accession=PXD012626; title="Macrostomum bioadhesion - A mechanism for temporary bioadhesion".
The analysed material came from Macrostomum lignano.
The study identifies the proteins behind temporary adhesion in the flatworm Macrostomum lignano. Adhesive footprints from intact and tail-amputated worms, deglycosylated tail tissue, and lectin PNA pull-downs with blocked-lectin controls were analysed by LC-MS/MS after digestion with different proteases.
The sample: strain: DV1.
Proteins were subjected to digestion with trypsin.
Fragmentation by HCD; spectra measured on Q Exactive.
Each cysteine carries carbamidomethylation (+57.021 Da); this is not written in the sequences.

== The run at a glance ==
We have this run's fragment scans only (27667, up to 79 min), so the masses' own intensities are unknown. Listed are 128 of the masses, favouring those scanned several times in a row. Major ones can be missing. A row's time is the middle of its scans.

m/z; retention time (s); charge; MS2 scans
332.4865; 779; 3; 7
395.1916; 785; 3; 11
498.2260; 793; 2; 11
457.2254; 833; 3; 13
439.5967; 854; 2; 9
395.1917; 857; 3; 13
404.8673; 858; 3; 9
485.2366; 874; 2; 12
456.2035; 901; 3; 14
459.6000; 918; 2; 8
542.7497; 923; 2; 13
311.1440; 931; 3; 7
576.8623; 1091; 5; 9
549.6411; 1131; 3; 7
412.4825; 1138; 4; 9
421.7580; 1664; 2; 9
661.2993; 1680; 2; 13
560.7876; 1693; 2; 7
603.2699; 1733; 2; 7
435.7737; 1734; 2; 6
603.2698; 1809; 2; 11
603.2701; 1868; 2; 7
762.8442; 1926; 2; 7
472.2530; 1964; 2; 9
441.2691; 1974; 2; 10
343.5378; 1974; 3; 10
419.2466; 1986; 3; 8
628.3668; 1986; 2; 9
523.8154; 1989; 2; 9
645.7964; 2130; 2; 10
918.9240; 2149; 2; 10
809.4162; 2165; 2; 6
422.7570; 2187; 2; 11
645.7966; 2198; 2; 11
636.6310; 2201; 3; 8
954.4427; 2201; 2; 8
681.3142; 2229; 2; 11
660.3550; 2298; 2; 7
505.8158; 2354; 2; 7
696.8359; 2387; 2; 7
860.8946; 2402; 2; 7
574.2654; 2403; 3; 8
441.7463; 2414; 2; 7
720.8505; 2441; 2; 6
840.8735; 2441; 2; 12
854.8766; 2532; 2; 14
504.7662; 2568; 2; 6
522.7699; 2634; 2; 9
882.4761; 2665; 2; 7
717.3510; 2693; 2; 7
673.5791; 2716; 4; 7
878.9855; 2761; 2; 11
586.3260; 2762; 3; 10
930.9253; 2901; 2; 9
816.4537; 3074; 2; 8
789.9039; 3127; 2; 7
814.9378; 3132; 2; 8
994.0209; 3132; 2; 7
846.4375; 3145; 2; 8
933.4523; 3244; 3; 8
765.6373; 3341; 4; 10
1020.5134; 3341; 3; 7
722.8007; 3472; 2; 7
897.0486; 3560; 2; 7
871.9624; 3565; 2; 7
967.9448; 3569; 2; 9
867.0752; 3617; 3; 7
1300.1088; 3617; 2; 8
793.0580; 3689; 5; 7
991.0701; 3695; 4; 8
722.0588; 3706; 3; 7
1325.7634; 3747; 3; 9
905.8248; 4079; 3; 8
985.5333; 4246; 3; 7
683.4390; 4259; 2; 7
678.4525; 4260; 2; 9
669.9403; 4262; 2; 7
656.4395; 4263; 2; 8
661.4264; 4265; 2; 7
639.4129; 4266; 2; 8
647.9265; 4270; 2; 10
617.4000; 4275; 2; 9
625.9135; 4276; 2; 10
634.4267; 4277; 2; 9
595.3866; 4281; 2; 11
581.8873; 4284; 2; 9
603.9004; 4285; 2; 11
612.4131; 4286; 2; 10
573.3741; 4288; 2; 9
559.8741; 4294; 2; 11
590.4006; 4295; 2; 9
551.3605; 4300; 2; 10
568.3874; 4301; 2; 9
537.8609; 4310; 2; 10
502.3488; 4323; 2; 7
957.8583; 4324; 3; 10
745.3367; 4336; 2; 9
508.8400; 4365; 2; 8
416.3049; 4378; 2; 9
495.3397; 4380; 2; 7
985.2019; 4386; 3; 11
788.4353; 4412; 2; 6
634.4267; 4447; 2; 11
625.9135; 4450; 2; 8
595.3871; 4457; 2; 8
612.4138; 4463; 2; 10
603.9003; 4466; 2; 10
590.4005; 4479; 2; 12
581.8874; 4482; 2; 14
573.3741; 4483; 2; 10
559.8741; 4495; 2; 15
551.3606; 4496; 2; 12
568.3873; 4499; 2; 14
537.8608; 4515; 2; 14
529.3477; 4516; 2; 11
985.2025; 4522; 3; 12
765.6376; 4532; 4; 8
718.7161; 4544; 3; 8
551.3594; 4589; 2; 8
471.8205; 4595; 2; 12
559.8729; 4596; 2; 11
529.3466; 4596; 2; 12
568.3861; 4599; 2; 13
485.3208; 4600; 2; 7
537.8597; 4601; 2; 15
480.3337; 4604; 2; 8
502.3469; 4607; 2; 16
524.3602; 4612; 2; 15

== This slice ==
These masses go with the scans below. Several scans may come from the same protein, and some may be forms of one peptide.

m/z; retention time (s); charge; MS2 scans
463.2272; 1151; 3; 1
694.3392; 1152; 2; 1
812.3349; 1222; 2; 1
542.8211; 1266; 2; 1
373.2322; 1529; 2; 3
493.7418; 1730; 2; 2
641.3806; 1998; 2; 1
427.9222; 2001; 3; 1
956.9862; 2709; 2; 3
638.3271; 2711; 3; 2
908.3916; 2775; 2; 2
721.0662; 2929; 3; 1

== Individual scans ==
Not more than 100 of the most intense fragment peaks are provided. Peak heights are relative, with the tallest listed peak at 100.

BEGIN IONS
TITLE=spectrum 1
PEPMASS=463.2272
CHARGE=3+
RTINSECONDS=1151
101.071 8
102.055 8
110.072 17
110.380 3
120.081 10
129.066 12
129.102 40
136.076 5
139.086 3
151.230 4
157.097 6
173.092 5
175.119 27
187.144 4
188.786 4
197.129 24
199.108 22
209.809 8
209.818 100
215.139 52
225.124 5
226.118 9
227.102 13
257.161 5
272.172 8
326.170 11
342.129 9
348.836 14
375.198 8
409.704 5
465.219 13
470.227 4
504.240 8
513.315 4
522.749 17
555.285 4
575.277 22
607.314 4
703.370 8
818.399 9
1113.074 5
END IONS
Suggested sequence: EITPEDKAEAER
Estimated confidence: 99%
Protein: ADP-ribosylation factor-like protein 6 (A0A1I8HJM1)
Peak annotations:
mz,ion
175.119,y1
375.198,y3
504.240,y4
575.277,y5
703.370,y6
818.399,y7
409.704,y7^2
522.749,y9^2
348.836,y9^3
465.219,y8-H2O^2
225.124,b2-H2O
326.170,b3-H2O
102.055,a1
215.139,a2
342.129,PED internal
470.227,PEDK internal

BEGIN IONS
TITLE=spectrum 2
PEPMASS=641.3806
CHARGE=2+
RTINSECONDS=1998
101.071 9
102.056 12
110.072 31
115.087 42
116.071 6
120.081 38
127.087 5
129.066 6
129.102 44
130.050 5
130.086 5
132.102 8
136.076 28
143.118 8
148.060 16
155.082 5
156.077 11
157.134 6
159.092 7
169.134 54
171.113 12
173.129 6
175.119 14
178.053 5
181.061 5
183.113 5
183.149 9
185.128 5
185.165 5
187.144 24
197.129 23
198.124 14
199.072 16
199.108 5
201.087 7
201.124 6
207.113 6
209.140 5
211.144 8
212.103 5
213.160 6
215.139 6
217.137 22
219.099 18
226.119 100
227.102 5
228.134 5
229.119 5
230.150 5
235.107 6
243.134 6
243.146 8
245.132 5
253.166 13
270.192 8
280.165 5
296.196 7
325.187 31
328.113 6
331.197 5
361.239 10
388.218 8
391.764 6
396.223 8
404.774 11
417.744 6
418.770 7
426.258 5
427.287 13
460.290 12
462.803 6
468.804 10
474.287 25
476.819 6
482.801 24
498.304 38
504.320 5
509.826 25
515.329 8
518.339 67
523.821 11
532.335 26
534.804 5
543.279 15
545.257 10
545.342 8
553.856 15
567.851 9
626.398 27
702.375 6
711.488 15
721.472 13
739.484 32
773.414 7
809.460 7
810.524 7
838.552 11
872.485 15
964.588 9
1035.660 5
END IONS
Suggested sequence: IRIDKLPQVAE
Estimated confidence: 99%
Protein: Eukaryotic translation initiation factor 3 subunit B (BOX15_Mlig024115g2, A0A267E5Z1)
Peak annotations:
mz,ion
148.060,y1
219.099,y2
543.279,y5
270.192,b2
498.304,b4
626.398,b5
739.484,b6
418.770,b7^2
964.588,b8
482.801,b8^2
532.335,b9^2
567.851,b10^2
130.050,y1-H2O
201.087,y2-H2O
253.166,b2-NH3
721.472,b6-H2O
361.239,b6-H2O^2
474.287,b8-NH3^2
523.821,b9-NH3^2
711.488,a6
325.187,PQV internal
396.223,PQVA internal
101.071,imm. Q
102.056,imm. E

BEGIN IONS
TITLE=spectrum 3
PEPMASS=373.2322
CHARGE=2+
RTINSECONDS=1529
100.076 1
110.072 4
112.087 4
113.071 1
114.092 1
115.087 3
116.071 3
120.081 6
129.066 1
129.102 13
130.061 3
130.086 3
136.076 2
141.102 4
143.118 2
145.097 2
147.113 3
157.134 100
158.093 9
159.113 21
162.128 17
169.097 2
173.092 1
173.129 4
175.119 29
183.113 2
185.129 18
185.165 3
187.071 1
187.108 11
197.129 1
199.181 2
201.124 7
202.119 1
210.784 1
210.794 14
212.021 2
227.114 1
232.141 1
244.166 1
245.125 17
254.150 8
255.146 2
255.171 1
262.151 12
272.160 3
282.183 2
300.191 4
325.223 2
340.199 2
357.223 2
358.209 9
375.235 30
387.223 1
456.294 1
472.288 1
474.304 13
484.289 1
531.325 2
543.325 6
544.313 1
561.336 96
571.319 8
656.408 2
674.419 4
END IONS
Suggested sequence: ALSVISR
Estimated confidence: 98%
Protein: UPAR/Ly6 domain-containing protein (A0A1I8JGU1)
Peak annotations:
mz,ion
175.119,y1
262.151,y2
375.235,y3
474.304,y4
561.336,y5
674.419,y6
185.129,b2
272.160,b3
158.093,y1-NH3
245.125,y2-NH3
357.223,y3-H2O
358.209,y3-NH3
456.294,y4-H2O
543.325,y5-H2O
544.313,y5-NH3
656.408,y6-H2O
254.150,b3-H2O
157.134,a2
244.166,a3
159.113,SV-CO internal
169.097,SV-H2O internal
173.129,LS-CO internal
183.113,LS-H2O internal
187.108,SV internal
201.124,LS internal
282.183,LSV-H2O internal
300.191,LSV internal
387.223,SVIS internal
112.087,imm. R-NH3

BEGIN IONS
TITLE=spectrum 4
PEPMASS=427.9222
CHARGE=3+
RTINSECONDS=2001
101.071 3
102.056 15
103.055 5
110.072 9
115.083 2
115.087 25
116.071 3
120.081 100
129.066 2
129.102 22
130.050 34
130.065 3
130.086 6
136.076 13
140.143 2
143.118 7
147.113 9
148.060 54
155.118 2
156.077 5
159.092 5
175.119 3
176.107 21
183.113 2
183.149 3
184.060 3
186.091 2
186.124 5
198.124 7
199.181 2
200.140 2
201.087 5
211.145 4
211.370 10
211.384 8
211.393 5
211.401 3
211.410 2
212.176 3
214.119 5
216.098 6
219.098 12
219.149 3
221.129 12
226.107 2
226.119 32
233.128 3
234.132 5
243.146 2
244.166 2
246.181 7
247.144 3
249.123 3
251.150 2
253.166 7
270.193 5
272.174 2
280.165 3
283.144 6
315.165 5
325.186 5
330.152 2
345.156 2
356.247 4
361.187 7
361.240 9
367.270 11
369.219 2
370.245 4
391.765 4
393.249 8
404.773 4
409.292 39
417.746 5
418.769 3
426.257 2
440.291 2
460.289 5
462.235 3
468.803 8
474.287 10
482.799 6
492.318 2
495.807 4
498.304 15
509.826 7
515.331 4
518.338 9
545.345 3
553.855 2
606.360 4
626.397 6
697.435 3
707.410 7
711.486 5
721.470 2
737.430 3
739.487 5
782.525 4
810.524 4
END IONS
Same neutral mass as scan 2, at another charge and at about the same time. Shared peaks include scan 2's b2, b4, b5, b6, b7^2, b8^2, y1 and y2.
Suggested sequence: IRIDKLPQVAE
Estimated confidence: 99%
Protein: Eukaryotic translation initiation factor 3 subunit B (BOX15_Mlig024115g2, A0A267E5Z1)
Peak annotations:
mz,ion
148.060,y1
219.098,y2
270.193,b2
498.304,b4
626.397,b5
739.487,b6
370.245,b6^2
418.769,b7^2
482.799,b8^2
130.050,y1-H2O
201.087,y2-H2O
253.166,b2-NH3
721.470,b6-H2O
361.240,b6-H2O^2
474.287,b8-NH3^2
711.486,a6
325.186,PQV internal
101.071,imm. Q
102.056,imm. E
Probably mixed in: FTNVFVK (2+), giving y1 147.113, y2 246.181, b2 249.123, y3 393.249, b4 462.235, y4 492.318, y5 606.360, y6 707.410

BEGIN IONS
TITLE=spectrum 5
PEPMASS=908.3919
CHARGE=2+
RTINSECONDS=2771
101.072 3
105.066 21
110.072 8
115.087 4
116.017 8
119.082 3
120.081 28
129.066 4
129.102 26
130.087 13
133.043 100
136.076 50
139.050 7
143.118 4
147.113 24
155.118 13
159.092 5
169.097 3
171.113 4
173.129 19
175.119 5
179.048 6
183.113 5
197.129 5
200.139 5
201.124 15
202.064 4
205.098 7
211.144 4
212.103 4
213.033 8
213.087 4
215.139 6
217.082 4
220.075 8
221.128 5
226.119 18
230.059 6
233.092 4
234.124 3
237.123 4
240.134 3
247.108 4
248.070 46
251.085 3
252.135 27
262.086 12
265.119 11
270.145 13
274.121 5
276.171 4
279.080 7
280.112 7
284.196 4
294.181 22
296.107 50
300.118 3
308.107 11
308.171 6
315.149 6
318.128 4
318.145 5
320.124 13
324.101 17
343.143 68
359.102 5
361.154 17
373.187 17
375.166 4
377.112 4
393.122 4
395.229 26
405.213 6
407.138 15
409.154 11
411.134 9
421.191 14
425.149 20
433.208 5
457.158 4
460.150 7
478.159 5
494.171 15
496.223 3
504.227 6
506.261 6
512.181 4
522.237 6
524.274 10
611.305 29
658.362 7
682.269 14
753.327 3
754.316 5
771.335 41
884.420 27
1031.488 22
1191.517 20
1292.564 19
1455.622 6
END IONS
Suggested sequence: ISCYTCFLCSETFK
Estimated confidence: 99%
Protein: UPAR/Ly6 domain-containing protein (A0A1I8JGU1)
Peak annotations:
mz,ion
147.113,y1
294.181,y2
395.229,y3
524.274,y4
611.305,y5
771.335,y6
884.420,y7
1031.488,y8
1191.517,y9
1292.564,y10
1455.622,y11
201.124,b2
361.154,b3
129.102,y1-H2O
130.087,y1-NH3
276.171,y2-H2O
506.261,y4-H2O
753.327,y6-H2O
754.316,y6-NH3
183.113,b2-H2O
343.143,b3-H2O
173.129,a2
300.118,SET-H2O internal
318.128,SET internal
359.102,CSE-H2O internal
377.112,CSE internal
393.122,SCY-H2O internal
407.138,CYT-H2O internal
409.154,TCF internal
411.134,SCY internal
421.191,CFL internal
425.149,CYT internal
478.159,CSET internal
512.181,SCYT internal
522.237,TCFL internal
120.081,imm. F
133.043,imm. C(cam)
136.076,imm. Y

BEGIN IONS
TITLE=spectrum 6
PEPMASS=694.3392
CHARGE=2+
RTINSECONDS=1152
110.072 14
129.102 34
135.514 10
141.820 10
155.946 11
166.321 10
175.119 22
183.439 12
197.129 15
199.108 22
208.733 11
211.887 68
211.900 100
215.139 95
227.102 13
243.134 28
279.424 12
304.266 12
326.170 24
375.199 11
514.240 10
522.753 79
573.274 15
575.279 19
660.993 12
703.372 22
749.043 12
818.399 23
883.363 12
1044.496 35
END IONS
The same neutral mass as scan 1, in a different charge state and at about the same time. Shared peaks include scan 1's y1, y3, y5, y6, y7 and y9^2.
Suggested sequence: EITPEDKAEAER
Estimated confidence: 99%
Protein: ADP-ribosylation factor-like protein 6 (A0A1I8HJM1)
Peak annotations:
mz,ion
175.119,y1
375.199,y3
575.279,y5
703.372,y6
818.399,y7
1044.496,y9
522.753,y9^2
573.274,y10^2
243.134,b2
514.240,y9-NH3^2
326.170,b3-H2O
215.139,a2
199.108,TP internal
227.102,PE internal

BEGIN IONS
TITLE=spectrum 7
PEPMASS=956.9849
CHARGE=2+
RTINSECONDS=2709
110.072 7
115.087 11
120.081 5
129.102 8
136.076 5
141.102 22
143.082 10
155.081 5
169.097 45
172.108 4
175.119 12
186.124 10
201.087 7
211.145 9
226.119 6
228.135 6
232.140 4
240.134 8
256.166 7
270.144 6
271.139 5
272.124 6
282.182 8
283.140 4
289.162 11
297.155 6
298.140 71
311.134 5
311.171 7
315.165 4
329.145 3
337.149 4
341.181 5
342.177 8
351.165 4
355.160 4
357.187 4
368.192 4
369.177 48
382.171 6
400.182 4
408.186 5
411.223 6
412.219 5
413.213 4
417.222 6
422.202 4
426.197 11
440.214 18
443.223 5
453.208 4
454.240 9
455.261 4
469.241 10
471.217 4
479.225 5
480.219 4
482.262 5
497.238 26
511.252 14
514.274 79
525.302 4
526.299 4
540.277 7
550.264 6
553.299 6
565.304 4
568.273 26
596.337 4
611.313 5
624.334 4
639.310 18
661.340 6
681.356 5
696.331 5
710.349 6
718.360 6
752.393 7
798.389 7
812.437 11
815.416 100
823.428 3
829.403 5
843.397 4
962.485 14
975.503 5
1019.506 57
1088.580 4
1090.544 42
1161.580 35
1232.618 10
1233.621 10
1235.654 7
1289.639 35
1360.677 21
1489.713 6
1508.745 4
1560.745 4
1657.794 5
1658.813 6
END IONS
Suggested sequence: AALPAEAGAAAGFPGFPGAGGR
Estimated confidence: 99%
Protein: ADP-ribosylation factor-like protein 6 (A0A1I8HJM1)
Peak annotations:
mz,ion
175.119,y1
232.140,y2
289.162,y3
417.222,y5
514.274,y6
661.340,y7
718.360,y8
815.416,y9
962.485,y10
1019.506,y11
1090.544,y12
1161.580,y13
1232.618,y14
1289.639,y15
1360.677,y16
1489.713,y17
1560.745,y18
1657.794,y19
829.403,y19^2
143.082,b2
256.166,b3
553.299,b6
624.334,b7
681.356,b8
752.393,b9
823.428,b10
798.389,y9-NH3
115.087,a2
525.302,a6
596.337,a7
141.102,PA-CO internal
155.081,PG internal
169.097,PA internal
201.087,AE internal
211.145,LP internal
226.119,PGA internal
271.139,AGAA internal
272.124,AEA internal
282.182,ALP internal
283.140,PGAG internal
298.140,PAE internal
329.145,AEAG internal
369.177,PAEA internal
411.223,LPAE internal
426.197,PAEAG internal
497.238,PAEAGA internal
120.081,imm. F
1233.621,y14+i

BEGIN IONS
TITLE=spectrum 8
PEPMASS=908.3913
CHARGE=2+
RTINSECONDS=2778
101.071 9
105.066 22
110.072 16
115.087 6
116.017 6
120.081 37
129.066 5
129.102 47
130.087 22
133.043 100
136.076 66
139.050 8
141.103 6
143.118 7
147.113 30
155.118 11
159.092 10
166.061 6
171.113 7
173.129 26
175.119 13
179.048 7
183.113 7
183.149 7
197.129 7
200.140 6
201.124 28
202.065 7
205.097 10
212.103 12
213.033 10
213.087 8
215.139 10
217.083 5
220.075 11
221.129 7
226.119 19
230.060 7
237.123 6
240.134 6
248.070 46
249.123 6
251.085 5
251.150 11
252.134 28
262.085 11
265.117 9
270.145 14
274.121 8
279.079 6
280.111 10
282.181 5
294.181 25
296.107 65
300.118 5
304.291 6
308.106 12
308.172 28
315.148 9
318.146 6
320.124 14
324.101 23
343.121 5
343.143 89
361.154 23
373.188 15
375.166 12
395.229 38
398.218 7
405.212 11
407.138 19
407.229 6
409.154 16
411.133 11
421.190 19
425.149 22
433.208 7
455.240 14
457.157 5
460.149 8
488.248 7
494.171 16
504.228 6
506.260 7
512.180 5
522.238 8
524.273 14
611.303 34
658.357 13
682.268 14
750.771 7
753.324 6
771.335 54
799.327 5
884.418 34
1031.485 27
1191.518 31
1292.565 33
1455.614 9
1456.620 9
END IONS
The same precursor as scan 5 and at about the same time. Shared peaks include scan 5's y3, y4, y5, y6, y7, y8, y9 and y10.
Suggested sequence: ISCYTCFLCSETFK
Estimated confidence: 99%
Protein: UPAR/Ly6 domain-containing protein (A0A1I8JGU1)
Peak annotations:
mz,ion
147.113,y1
294.181,y2
395.229,y3
524.273,y4
611.303,y5
771.335,y6
884.418,y7
1031.485,y8
1191.518,y9
1292.565,y10
201.124,b2
361.154,b3
129.102,y1-H2O
130.087,y1-NH3
506.260,y4-H2O
753.324,y6-H2O
799.327,y12-H2O^2
183.113,b2-H2O
343.143,b3-H2O
173.129,a2
407.138,CYT-H2O internal
409.154,TCF internal
411.133,SCY internal
421.190,CFL internal
425.149,CYT internal
512.180,SCYT internal
522.238,TCFL internal
120.081,imm. F
133.043,imm. C(cam)
136.076,imm. Y

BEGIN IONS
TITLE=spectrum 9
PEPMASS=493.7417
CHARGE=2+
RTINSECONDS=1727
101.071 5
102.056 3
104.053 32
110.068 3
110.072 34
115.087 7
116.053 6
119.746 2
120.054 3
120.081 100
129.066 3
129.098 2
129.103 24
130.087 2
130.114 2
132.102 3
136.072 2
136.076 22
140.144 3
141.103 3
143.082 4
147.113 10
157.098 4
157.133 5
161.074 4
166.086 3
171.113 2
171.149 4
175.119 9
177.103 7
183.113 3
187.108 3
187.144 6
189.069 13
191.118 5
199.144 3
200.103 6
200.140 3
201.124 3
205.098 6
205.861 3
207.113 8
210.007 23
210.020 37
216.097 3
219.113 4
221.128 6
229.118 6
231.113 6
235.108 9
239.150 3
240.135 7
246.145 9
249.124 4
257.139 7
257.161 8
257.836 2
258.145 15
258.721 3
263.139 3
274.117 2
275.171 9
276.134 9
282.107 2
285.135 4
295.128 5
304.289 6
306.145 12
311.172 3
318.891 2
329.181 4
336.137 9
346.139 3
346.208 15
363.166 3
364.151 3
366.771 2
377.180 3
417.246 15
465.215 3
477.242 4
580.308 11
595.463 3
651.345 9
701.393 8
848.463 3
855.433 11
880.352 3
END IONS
Suggested sequence: MGFAYAAQK
Estimated confidence: 99%
Protein: ADP-ribosylation factor-like protein 6 (A0A1I8HJM1)
Peak annotations:
mz,ion
147.113,y1
275.171,y2
346.208,y3
417.246,y4
580.308,y5
651.345,y6
855.433,y8
189.069,b2
336.137,b3
129.103,y1-H2O
130.087,y1-NH3
257.161,y2-H2O
258.145,y2-NH3
329.181,y3-NH3
161.074,a2
115.087,AA-CO internal
143.082,AA internal
177.103,GF-CO internal
191.118,FA-CO internal
200.103,AQ internal
205.098,GF internal
207.113,AY-CO internal
219.113,FA internal
235.108,AY internal
276.134,GFA internal
306.145,AYA internal
377.180,AYAA internal
101.071,imm. Q
104.053,imm. M
120.081,imm. F
136.076,imm. Y

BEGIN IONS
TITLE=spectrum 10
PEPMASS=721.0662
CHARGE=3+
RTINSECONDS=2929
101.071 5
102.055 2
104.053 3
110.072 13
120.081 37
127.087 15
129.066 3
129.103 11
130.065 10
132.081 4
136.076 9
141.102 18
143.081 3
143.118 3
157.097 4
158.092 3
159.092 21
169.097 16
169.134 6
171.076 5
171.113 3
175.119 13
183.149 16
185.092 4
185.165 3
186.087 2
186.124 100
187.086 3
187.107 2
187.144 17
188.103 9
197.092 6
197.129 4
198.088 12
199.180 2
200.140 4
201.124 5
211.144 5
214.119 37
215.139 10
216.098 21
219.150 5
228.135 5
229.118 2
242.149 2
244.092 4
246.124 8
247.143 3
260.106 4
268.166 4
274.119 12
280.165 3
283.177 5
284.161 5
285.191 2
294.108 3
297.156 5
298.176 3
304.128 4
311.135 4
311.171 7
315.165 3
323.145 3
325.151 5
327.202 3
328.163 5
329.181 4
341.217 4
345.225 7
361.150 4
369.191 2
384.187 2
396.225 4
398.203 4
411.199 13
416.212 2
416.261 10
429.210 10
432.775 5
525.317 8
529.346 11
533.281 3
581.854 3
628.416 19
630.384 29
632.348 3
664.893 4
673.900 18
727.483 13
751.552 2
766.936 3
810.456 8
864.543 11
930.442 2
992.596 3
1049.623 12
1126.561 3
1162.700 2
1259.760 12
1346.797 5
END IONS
Suggested sequence: NVNTISWSPIGQHVVLAGLR
Estimated confidence: 99%
Protein: Eukaryotic translation initiation factor 3 subunit B (BOX15_Mlig024115g2, A0A267E5Z1)
Peak annotations:
mz,ion
175.119,y1
345.225,y3
416.261,y4
529.346,y5
628.416,y6
727.483,y7
864.543,y8
432.775,y8^2
992.596,y9
1049.623,y10
525.317,y10^2
1162.700,y11
581.854,y11^2
1259.760,y12
630.384,y12^2
1346.797,y13
673.900,y13^2
766.936,y14^2
810.456,y15^2
214.119,b2
328.163,b3
429.210,b4
158.092,y1-NH3
664.893,y13-H2O^2
197.092,b2-NH3
311.135,b3-NH3
411.199,b4-H2O
186.124,a2
129.066,AG internal
143.118,IG-CO internal
157.097,SP-CO internal
171.113,IG internal
183.149,PI-CO internal
185.092,SP internal
186.087,GQ internal
187.144,TI-CO internal
188.103,NT-CO internal
197.129,TI-H2O internal
198.088,NT-H2O internal
201.124,IS internal
211.144,PI internal
215.139,TI internal
216.098,NT internal
242.149,LAG internal
246.124,SW-CO internal
268.166,PIG internal
274.119,SW internal
280.165,SPI-H2O internal
297.156,VNT-H2O internal
298.176,SPI internal
311.171,NTI-H2O internal
315.165,VNT internal
323.145,GQH internal
329.181,NTI internal
341.217,VLAG internal
361.150,SWS internal
396.225,PIGQ internal
416.212,NTIS internal
533.281,PIGQH internal
632.348,PIGQHV internal
101.071,imm. Q
110.072,imm. H
159.092,imm. W

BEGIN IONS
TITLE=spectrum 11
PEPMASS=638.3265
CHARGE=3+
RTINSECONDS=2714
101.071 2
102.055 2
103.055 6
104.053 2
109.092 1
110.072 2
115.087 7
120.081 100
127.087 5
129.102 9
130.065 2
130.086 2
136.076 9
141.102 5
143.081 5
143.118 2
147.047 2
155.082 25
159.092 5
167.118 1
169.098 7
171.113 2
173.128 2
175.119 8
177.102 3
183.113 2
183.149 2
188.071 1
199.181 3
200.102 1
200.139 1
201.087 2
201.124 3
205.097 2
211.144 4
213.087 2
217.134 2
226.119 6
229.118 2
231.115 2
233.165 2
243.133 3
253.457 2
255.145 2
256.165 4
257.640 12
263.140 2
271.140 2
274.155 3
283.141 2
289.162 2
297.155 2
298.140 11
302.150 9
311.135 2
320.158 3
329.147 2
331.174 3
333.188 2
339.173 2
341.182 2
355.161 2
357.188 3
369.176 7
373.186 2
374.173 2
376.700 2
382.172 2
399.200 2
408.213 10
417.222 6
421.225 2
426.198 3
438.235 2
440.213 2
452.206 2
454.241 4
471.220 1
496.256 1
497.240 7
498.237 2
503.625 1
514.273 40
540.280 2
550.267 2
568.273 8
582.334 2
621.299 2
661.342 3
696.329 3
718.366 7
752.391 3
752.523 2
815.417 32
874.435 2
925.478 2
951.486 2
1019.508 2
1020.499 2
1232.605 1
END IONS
Same neutral mass as scan 7, in a different charge state and at about the same time. Recurring here: scan 7's y1, y3, y5, y6, y7, y8, y9 and y11.
Suggested sequence: AALPAEAGAAAGFPGFPGAGGR
Estimated confidence: 99%
Protein: ADP-ribosylation factor-like protein 6 (A0A1I8HJM1)
Peak annotations:
mz,ion
175.119,y1
289.162,y3
417.222,y5
514.273,y6
257.640,y6^2
661.342,y7
331.174,y7^2
718.366,y8
815.417,y9
408.213,y9^2
1019.508,y11
143.081,b2
256.165,b3
752.391,b9
951.486,b12
115.087,a2
127.087,PG-CO internal
141.102,PA-CO internal
155.082,PG internal
169.098,PA internal
177.102,GF-CO internal
183.149,LP-CO internal
200.102,AGA internal
201.087,AE internal
205.097,GF internal
211.144,LP internal
226.119,PGA internal
271.140,AGAA internal
283.141,PGAG internal
298.140,PAE internal
302.150,GFP internal
329.147,AEAG internal
369.176,PAEA internal
373.186,AGFP internal
399.200,PGFP internal
426.198,PAEAG internal
102.055,imm. E
120.081,imm. F

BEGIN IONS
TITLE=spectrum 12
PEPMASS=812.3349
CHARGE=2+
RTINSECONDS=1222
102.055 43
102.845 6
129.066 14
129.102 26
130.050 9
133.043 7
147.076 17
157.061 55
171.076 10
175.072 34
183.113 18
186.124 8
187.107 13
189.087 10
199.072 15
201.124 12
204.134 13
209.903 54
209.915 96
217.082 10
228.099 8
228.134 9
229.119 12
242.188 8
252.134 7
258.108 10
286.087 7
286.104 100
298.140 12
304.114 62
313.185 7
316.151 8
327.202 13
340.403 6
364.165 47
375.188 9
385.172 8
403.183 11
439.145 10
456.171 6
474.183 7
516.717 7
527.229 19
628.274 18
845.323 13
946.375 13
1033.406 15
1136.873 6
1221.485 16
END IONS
Suggested sequence: SSEVSTSTGCTYCGK
Estimated confidence: 99%
Protein: UPAR/Ly6 domain-containing protein (A0A1I8JGU1)
Peak annotations:
mz,ion
204.134,y2
364.165,y3
527.229,y4
628.274,y5
845.323,y7
946.375,y8
1033.406,y9
1221.485,y11
175.072,b2
304.114,b3
403.183,b4
129.102,y1-H2O
186.124,y2-H2O
187.107,y2-NH3
157.061,b2-H2O
286.104,b3-H2O
385.172,b4-H2O
147.076,a2
375.188,a4
171.076,ST-H2O internal
189.087,ST internal
199.072,SE-H2O internal
201.124,EV-CO internal
217.082,SE internal
229.119,EV internal
298.140,SEV-H2O internal
316.151,SEV internal
102.055,imm. E
133.043,imm. C(cam)

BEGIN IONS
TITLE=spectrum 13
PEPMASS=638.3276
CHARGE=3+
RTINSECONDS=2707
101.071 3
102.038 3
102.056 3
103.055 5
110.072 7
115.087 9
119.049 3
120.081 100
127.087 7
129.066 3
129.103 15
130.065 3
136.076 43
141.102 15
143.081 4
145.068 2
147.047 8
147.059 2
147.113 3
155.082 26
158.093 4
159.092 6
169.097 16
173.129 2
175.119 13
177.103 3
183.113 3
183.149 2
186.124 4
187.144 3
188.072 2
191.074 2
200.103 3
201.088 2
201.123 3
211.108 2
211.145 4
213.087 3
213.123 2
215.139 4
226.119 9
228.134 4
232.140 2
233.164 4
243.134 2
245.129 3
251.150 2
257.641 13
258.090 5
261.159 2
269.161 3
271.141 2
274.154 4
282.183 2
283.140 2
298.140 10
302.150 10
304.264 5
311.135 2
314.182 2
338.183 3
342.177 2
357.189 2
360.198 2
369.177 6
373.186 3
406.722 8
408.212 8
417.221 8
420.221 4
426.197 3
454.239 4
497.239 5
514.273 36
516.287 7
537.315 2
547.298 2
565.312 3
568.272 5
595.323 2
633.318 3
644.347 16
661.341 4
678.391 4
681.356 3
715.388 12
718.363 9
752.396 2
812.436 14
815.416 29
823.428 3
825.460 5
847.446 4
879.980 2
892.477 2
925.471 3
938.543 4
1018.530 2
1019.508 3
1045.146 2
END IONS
Same precursor as scan 11 and at about the same time. The peaks in common include that scan's y5, y6, y6^2, y7, y8, y9, y9^2 and y11.
Suggested sequence: AALPAEAGAAAGFPGFPGAGGR
Estimated confidence: 99%
Protein: ADP-ribosylation factor-like protein 6 (A0A1I8HJM1)
Peak annotations:
mz,ion
175.119,y1
232.140,y2
360.198,y4
417.221,y5
514.273,y6
257.641,y6^2
661.341,y7
718.363,y8
815.416,y9
408.212,y9^2
1019.508,y11
143.081,b2
681.356,b8
752.396,b9
823.428,b10
158.093,y1-NH3
115.087,a2
200.103,AGA internal
226.119,PGA internal
271.141,AGAA internal
282.183,ALP internal
283.140,PGAG internal
298.140,PAE internal
302.150,GFP internal
369.177,PAEA internal
373.186,AGFP internal
426.197,PAEAG internal
497.239,PAEAGA internal
102.056,imm. E
120.081,imm. F

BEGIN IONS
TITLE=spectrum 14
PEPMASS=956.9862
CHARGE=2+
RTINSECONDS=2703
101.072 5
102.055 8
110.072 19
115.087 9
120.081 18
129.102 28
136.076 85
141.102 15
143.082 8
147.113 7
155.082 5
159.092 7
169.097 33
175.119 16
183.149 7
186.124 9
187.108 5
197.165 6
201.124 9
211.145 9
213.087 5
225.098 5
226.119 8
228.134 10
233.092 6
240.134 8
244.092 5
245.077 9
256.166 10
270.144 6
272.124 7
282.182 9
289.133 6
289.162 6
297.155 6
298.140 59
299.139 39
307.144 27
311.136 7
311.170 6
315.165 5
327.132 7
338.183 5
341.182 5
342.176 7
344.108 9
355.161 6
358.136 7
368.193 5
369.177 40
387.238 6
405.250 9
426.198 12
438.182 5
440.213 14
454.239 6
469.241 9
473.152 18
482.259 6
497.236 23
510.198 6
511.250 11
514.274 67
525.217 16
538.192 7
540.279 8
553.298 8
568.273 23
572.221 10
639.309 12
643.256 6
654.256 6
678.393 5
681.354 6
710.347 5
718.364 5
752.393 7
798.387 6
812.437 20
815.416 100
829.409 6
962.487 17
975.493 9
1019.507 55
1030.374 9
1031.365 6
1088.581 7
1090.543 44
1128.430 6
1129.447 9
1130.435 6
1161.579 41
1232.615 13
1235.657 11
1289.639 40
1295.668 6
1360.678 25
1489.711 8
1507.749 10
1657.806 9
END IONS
The same neutral mass as scan 11, in a different charge state and at about the same time. Shared peaks include that scan's b3, b9, y1, y3, y6, y8, y9 and y11.
Suggested sequence: AALPAEAGAAAGFPGFPGAGGR
Estimated confidence: 99%
Protein: ADP-ribosylation factor-like protein 6 (A0A1I8HJM1)
Peak annotations:
mz,ion
175.119,y1
289.162,y3
514.274,y6
718.364,y8
815.416,y9
962.487,y10
1019.507,y11
1090.543,y12
1161.579,y13
1232.615,y14
1289.639,y15
1360.678,y16
1489.711,y17
1657.806,y19
829.409,y19^2
143.082,b2
256.166,b3
553.298,b6
681.354,b8
752.393,b9
798.387,y9-NH3
115.087,a2
226.119,PGA internal
272.124,AEA internal
282.182,ALP internal
298.140,PAE internal
369.177,PAEA internal
426.198,PAEAG internal
497.236,PAEAGA internal
102.055,imm. E
120.081,imm. F

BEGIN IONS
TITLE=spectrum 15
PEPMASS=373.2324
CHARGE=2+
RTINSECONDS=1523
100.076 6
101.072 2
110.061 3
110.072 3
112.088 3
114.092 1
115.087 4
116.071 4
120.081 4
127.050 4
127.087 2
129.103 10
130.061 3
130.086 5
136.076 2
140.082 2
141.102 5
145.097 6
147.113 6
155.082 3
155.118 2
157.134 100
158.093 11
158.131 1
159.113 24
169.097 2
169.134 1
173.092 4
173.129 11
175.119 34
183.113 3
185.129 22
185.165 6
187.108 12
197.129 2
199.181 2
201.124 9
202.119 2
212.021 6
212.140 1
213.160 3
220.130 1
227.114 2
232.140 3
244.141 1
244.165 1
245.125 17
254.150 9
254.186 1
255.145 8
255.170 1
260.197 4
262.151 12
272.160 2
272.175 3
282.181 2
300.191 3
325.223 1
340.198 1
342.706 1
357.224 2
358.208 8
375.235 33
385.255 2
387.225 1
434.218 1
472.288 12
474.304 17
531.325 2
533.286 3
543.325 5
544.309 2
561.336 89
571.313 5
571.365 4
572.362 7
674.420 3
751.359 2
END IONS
Same precursor as scan 3 and at about the same time. Shared peaks include scan 3's b2, b3, y1, y2, y3, y4, y5 and y6.
Suggested sequence: ALSVISR
Estimated confidence: 95%
Protein: UPAR/Ly6 domain-containing protein (A0A1I8JGU1)
Peak annotations:
mz,ion
175.119,y1
262.151,y2
375.235,y3
474.304,y4
561.336,y5
674.420,y6
185.129,b2
272.160,b3
158.093,y1-NH3
244.141,y2-H2O
245.125,y2-NH3
357.224,y3-H2O
358.208,y3-NH3
543.325,y5-H2O
544.309,y5-NH3
254.150,b3-H2O
157.134,a2
244.165,a3
159.113,SV-CO internal
169.097,SV-H2O internal
173.129,LS-CO internal
183.113,LS-H2O internal
185.165,VI-CO internal
187.108,SV internal
201.124,LS internal
213.160,VI internal
282.181,LSV-H2O internal
300.191,LSV internal
387.225,SVIS internal
112.088,imm. R-NH3

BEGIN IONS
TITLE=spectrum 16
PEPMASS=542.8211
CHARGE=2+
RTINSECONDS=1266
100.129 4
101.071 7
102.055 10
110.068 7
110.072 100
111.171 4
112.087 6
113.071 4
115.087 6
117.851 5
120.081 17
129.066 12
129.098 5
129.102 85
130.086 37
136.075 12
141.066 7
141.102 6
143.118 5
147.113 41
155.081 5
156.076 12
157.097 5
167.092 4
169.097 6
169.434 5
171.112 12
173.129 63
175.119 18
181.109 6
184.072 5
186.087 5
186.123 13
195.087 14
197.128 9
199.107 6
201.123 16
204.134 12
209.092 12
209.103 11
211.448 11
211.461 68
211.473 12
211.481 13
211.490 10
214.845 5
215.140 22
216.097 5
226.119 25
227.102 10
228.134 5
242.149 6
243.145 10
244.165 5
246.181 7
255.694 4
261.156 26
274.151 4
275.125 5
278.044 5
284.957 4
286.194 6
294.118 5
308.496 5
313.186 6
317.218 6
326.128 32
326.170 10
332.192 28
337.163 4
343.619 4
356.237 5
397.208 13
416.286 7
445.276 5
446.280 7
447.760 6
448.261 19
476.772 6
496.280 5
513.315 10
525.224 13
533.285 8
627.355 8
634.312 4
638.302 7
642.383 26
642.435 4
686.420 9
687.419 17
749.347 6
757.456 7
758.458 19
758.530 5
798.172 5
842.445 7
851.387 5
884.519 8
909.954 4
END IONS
Suggested sequence: SLNKPEVAVK
Estimated confidence: 99%
Protein: ADP-ribosylation factor-like protein 6 (A0A1I8HJM1)
Peak annotations:
mz,ion
147.113,y1
246.181,y2
317.218,y3
416.286,y4
642.383,y6
884.519,y8
201.123,b2
129.102,y1-H2O
130.086,y1-NH3
173.129,a2
102.055,imm. E
Probably mixed in: MGHAGAIIAGGK (2+), giving y2 204.134, y3 261.156, b3 326.128, y4 332.192, y5 445.276, b6 525.224, y8 686.420, y9 757.456

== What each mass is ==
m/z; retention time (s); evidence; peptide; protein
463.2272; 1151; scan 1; EITPEDKAEAER; ADP-ribosylation factor-like protein 6 (A0A1I8HJM1)
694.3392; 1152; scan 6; EITPEDKAEAER; ADP-ribosylation factor-like protein 6 (A0A1I8HJM1)
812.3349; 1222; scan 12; SSEVSTSTGCTYCGK; UPAR/Ly6 domain-containing protein (A0A1I8JGU1)
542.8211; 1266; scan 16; SLNKPEVAVK; ADP-ribosylation factor-like protein 6 (A0A1I8HJM1)
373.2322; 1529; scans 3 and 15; ALSVISR; UPAR/Ly6 domain-containing protein (A0A1I8JGU1)
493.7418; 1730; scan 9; MGFAYAAQK; ADP-ribosylation factor-like protein 6 (A0A1I8HJM1)
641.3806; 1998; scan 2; IRIDKLPQVAE; Eukaryotic translation initiation factor 3 subunit B (A0A267E5Z1)
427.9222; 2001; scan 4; IRIDKLPQVAE; Eukaryotic translation initiation factor 3 subunit B (A0A267E5Z1)
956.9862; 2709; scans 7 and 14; AALPAEAGAAAGFPGFPGAGGR; ADP-ribosylation factor-like protein 6 (A0A1I8HJM1)
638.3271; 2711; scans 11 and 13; AALPAEAGAAAGFPGFPGAGGR; ADP-ribosylation factor-like protein 6 (A0A1I8HJM1)
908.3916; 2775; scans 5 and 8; ISCYTCFLCSETFK; UPAR/Ly6 domain-containing protein (A0A1I8JGU1)
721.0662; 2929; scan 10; NVNTISWSPIGQHVVLAGLR; Eukaryotic translation initiation factor 3 subunit B (A0A267E5Z1)

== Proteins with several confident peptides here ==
- Scans 1, 6, 7, 9, 11, 13, 14 and 16: 4 peptides of ADP-ribosylation factor-like protein 6 (A0A1I8HJM1). These scans cover residues 71-80, 82-93, 165-173 and 204-225 of its 955 residues.
- Scans 2, 4 and 10: 2 peptides of Eukaryotic translation initiation factor 3 subunit B (BOX15_Mlig024115g2, A0A267E5Z1). These scans cover residues 484-503 and 682-692 of its 692 residues.
- Scans 3, 5, 8, 12 and 15: 3 peptides of UPAR/Ly6 domain-containing protein (A0A1I8JGU1). These scans cover residues 20-48 and 51-57 of its 110 residues.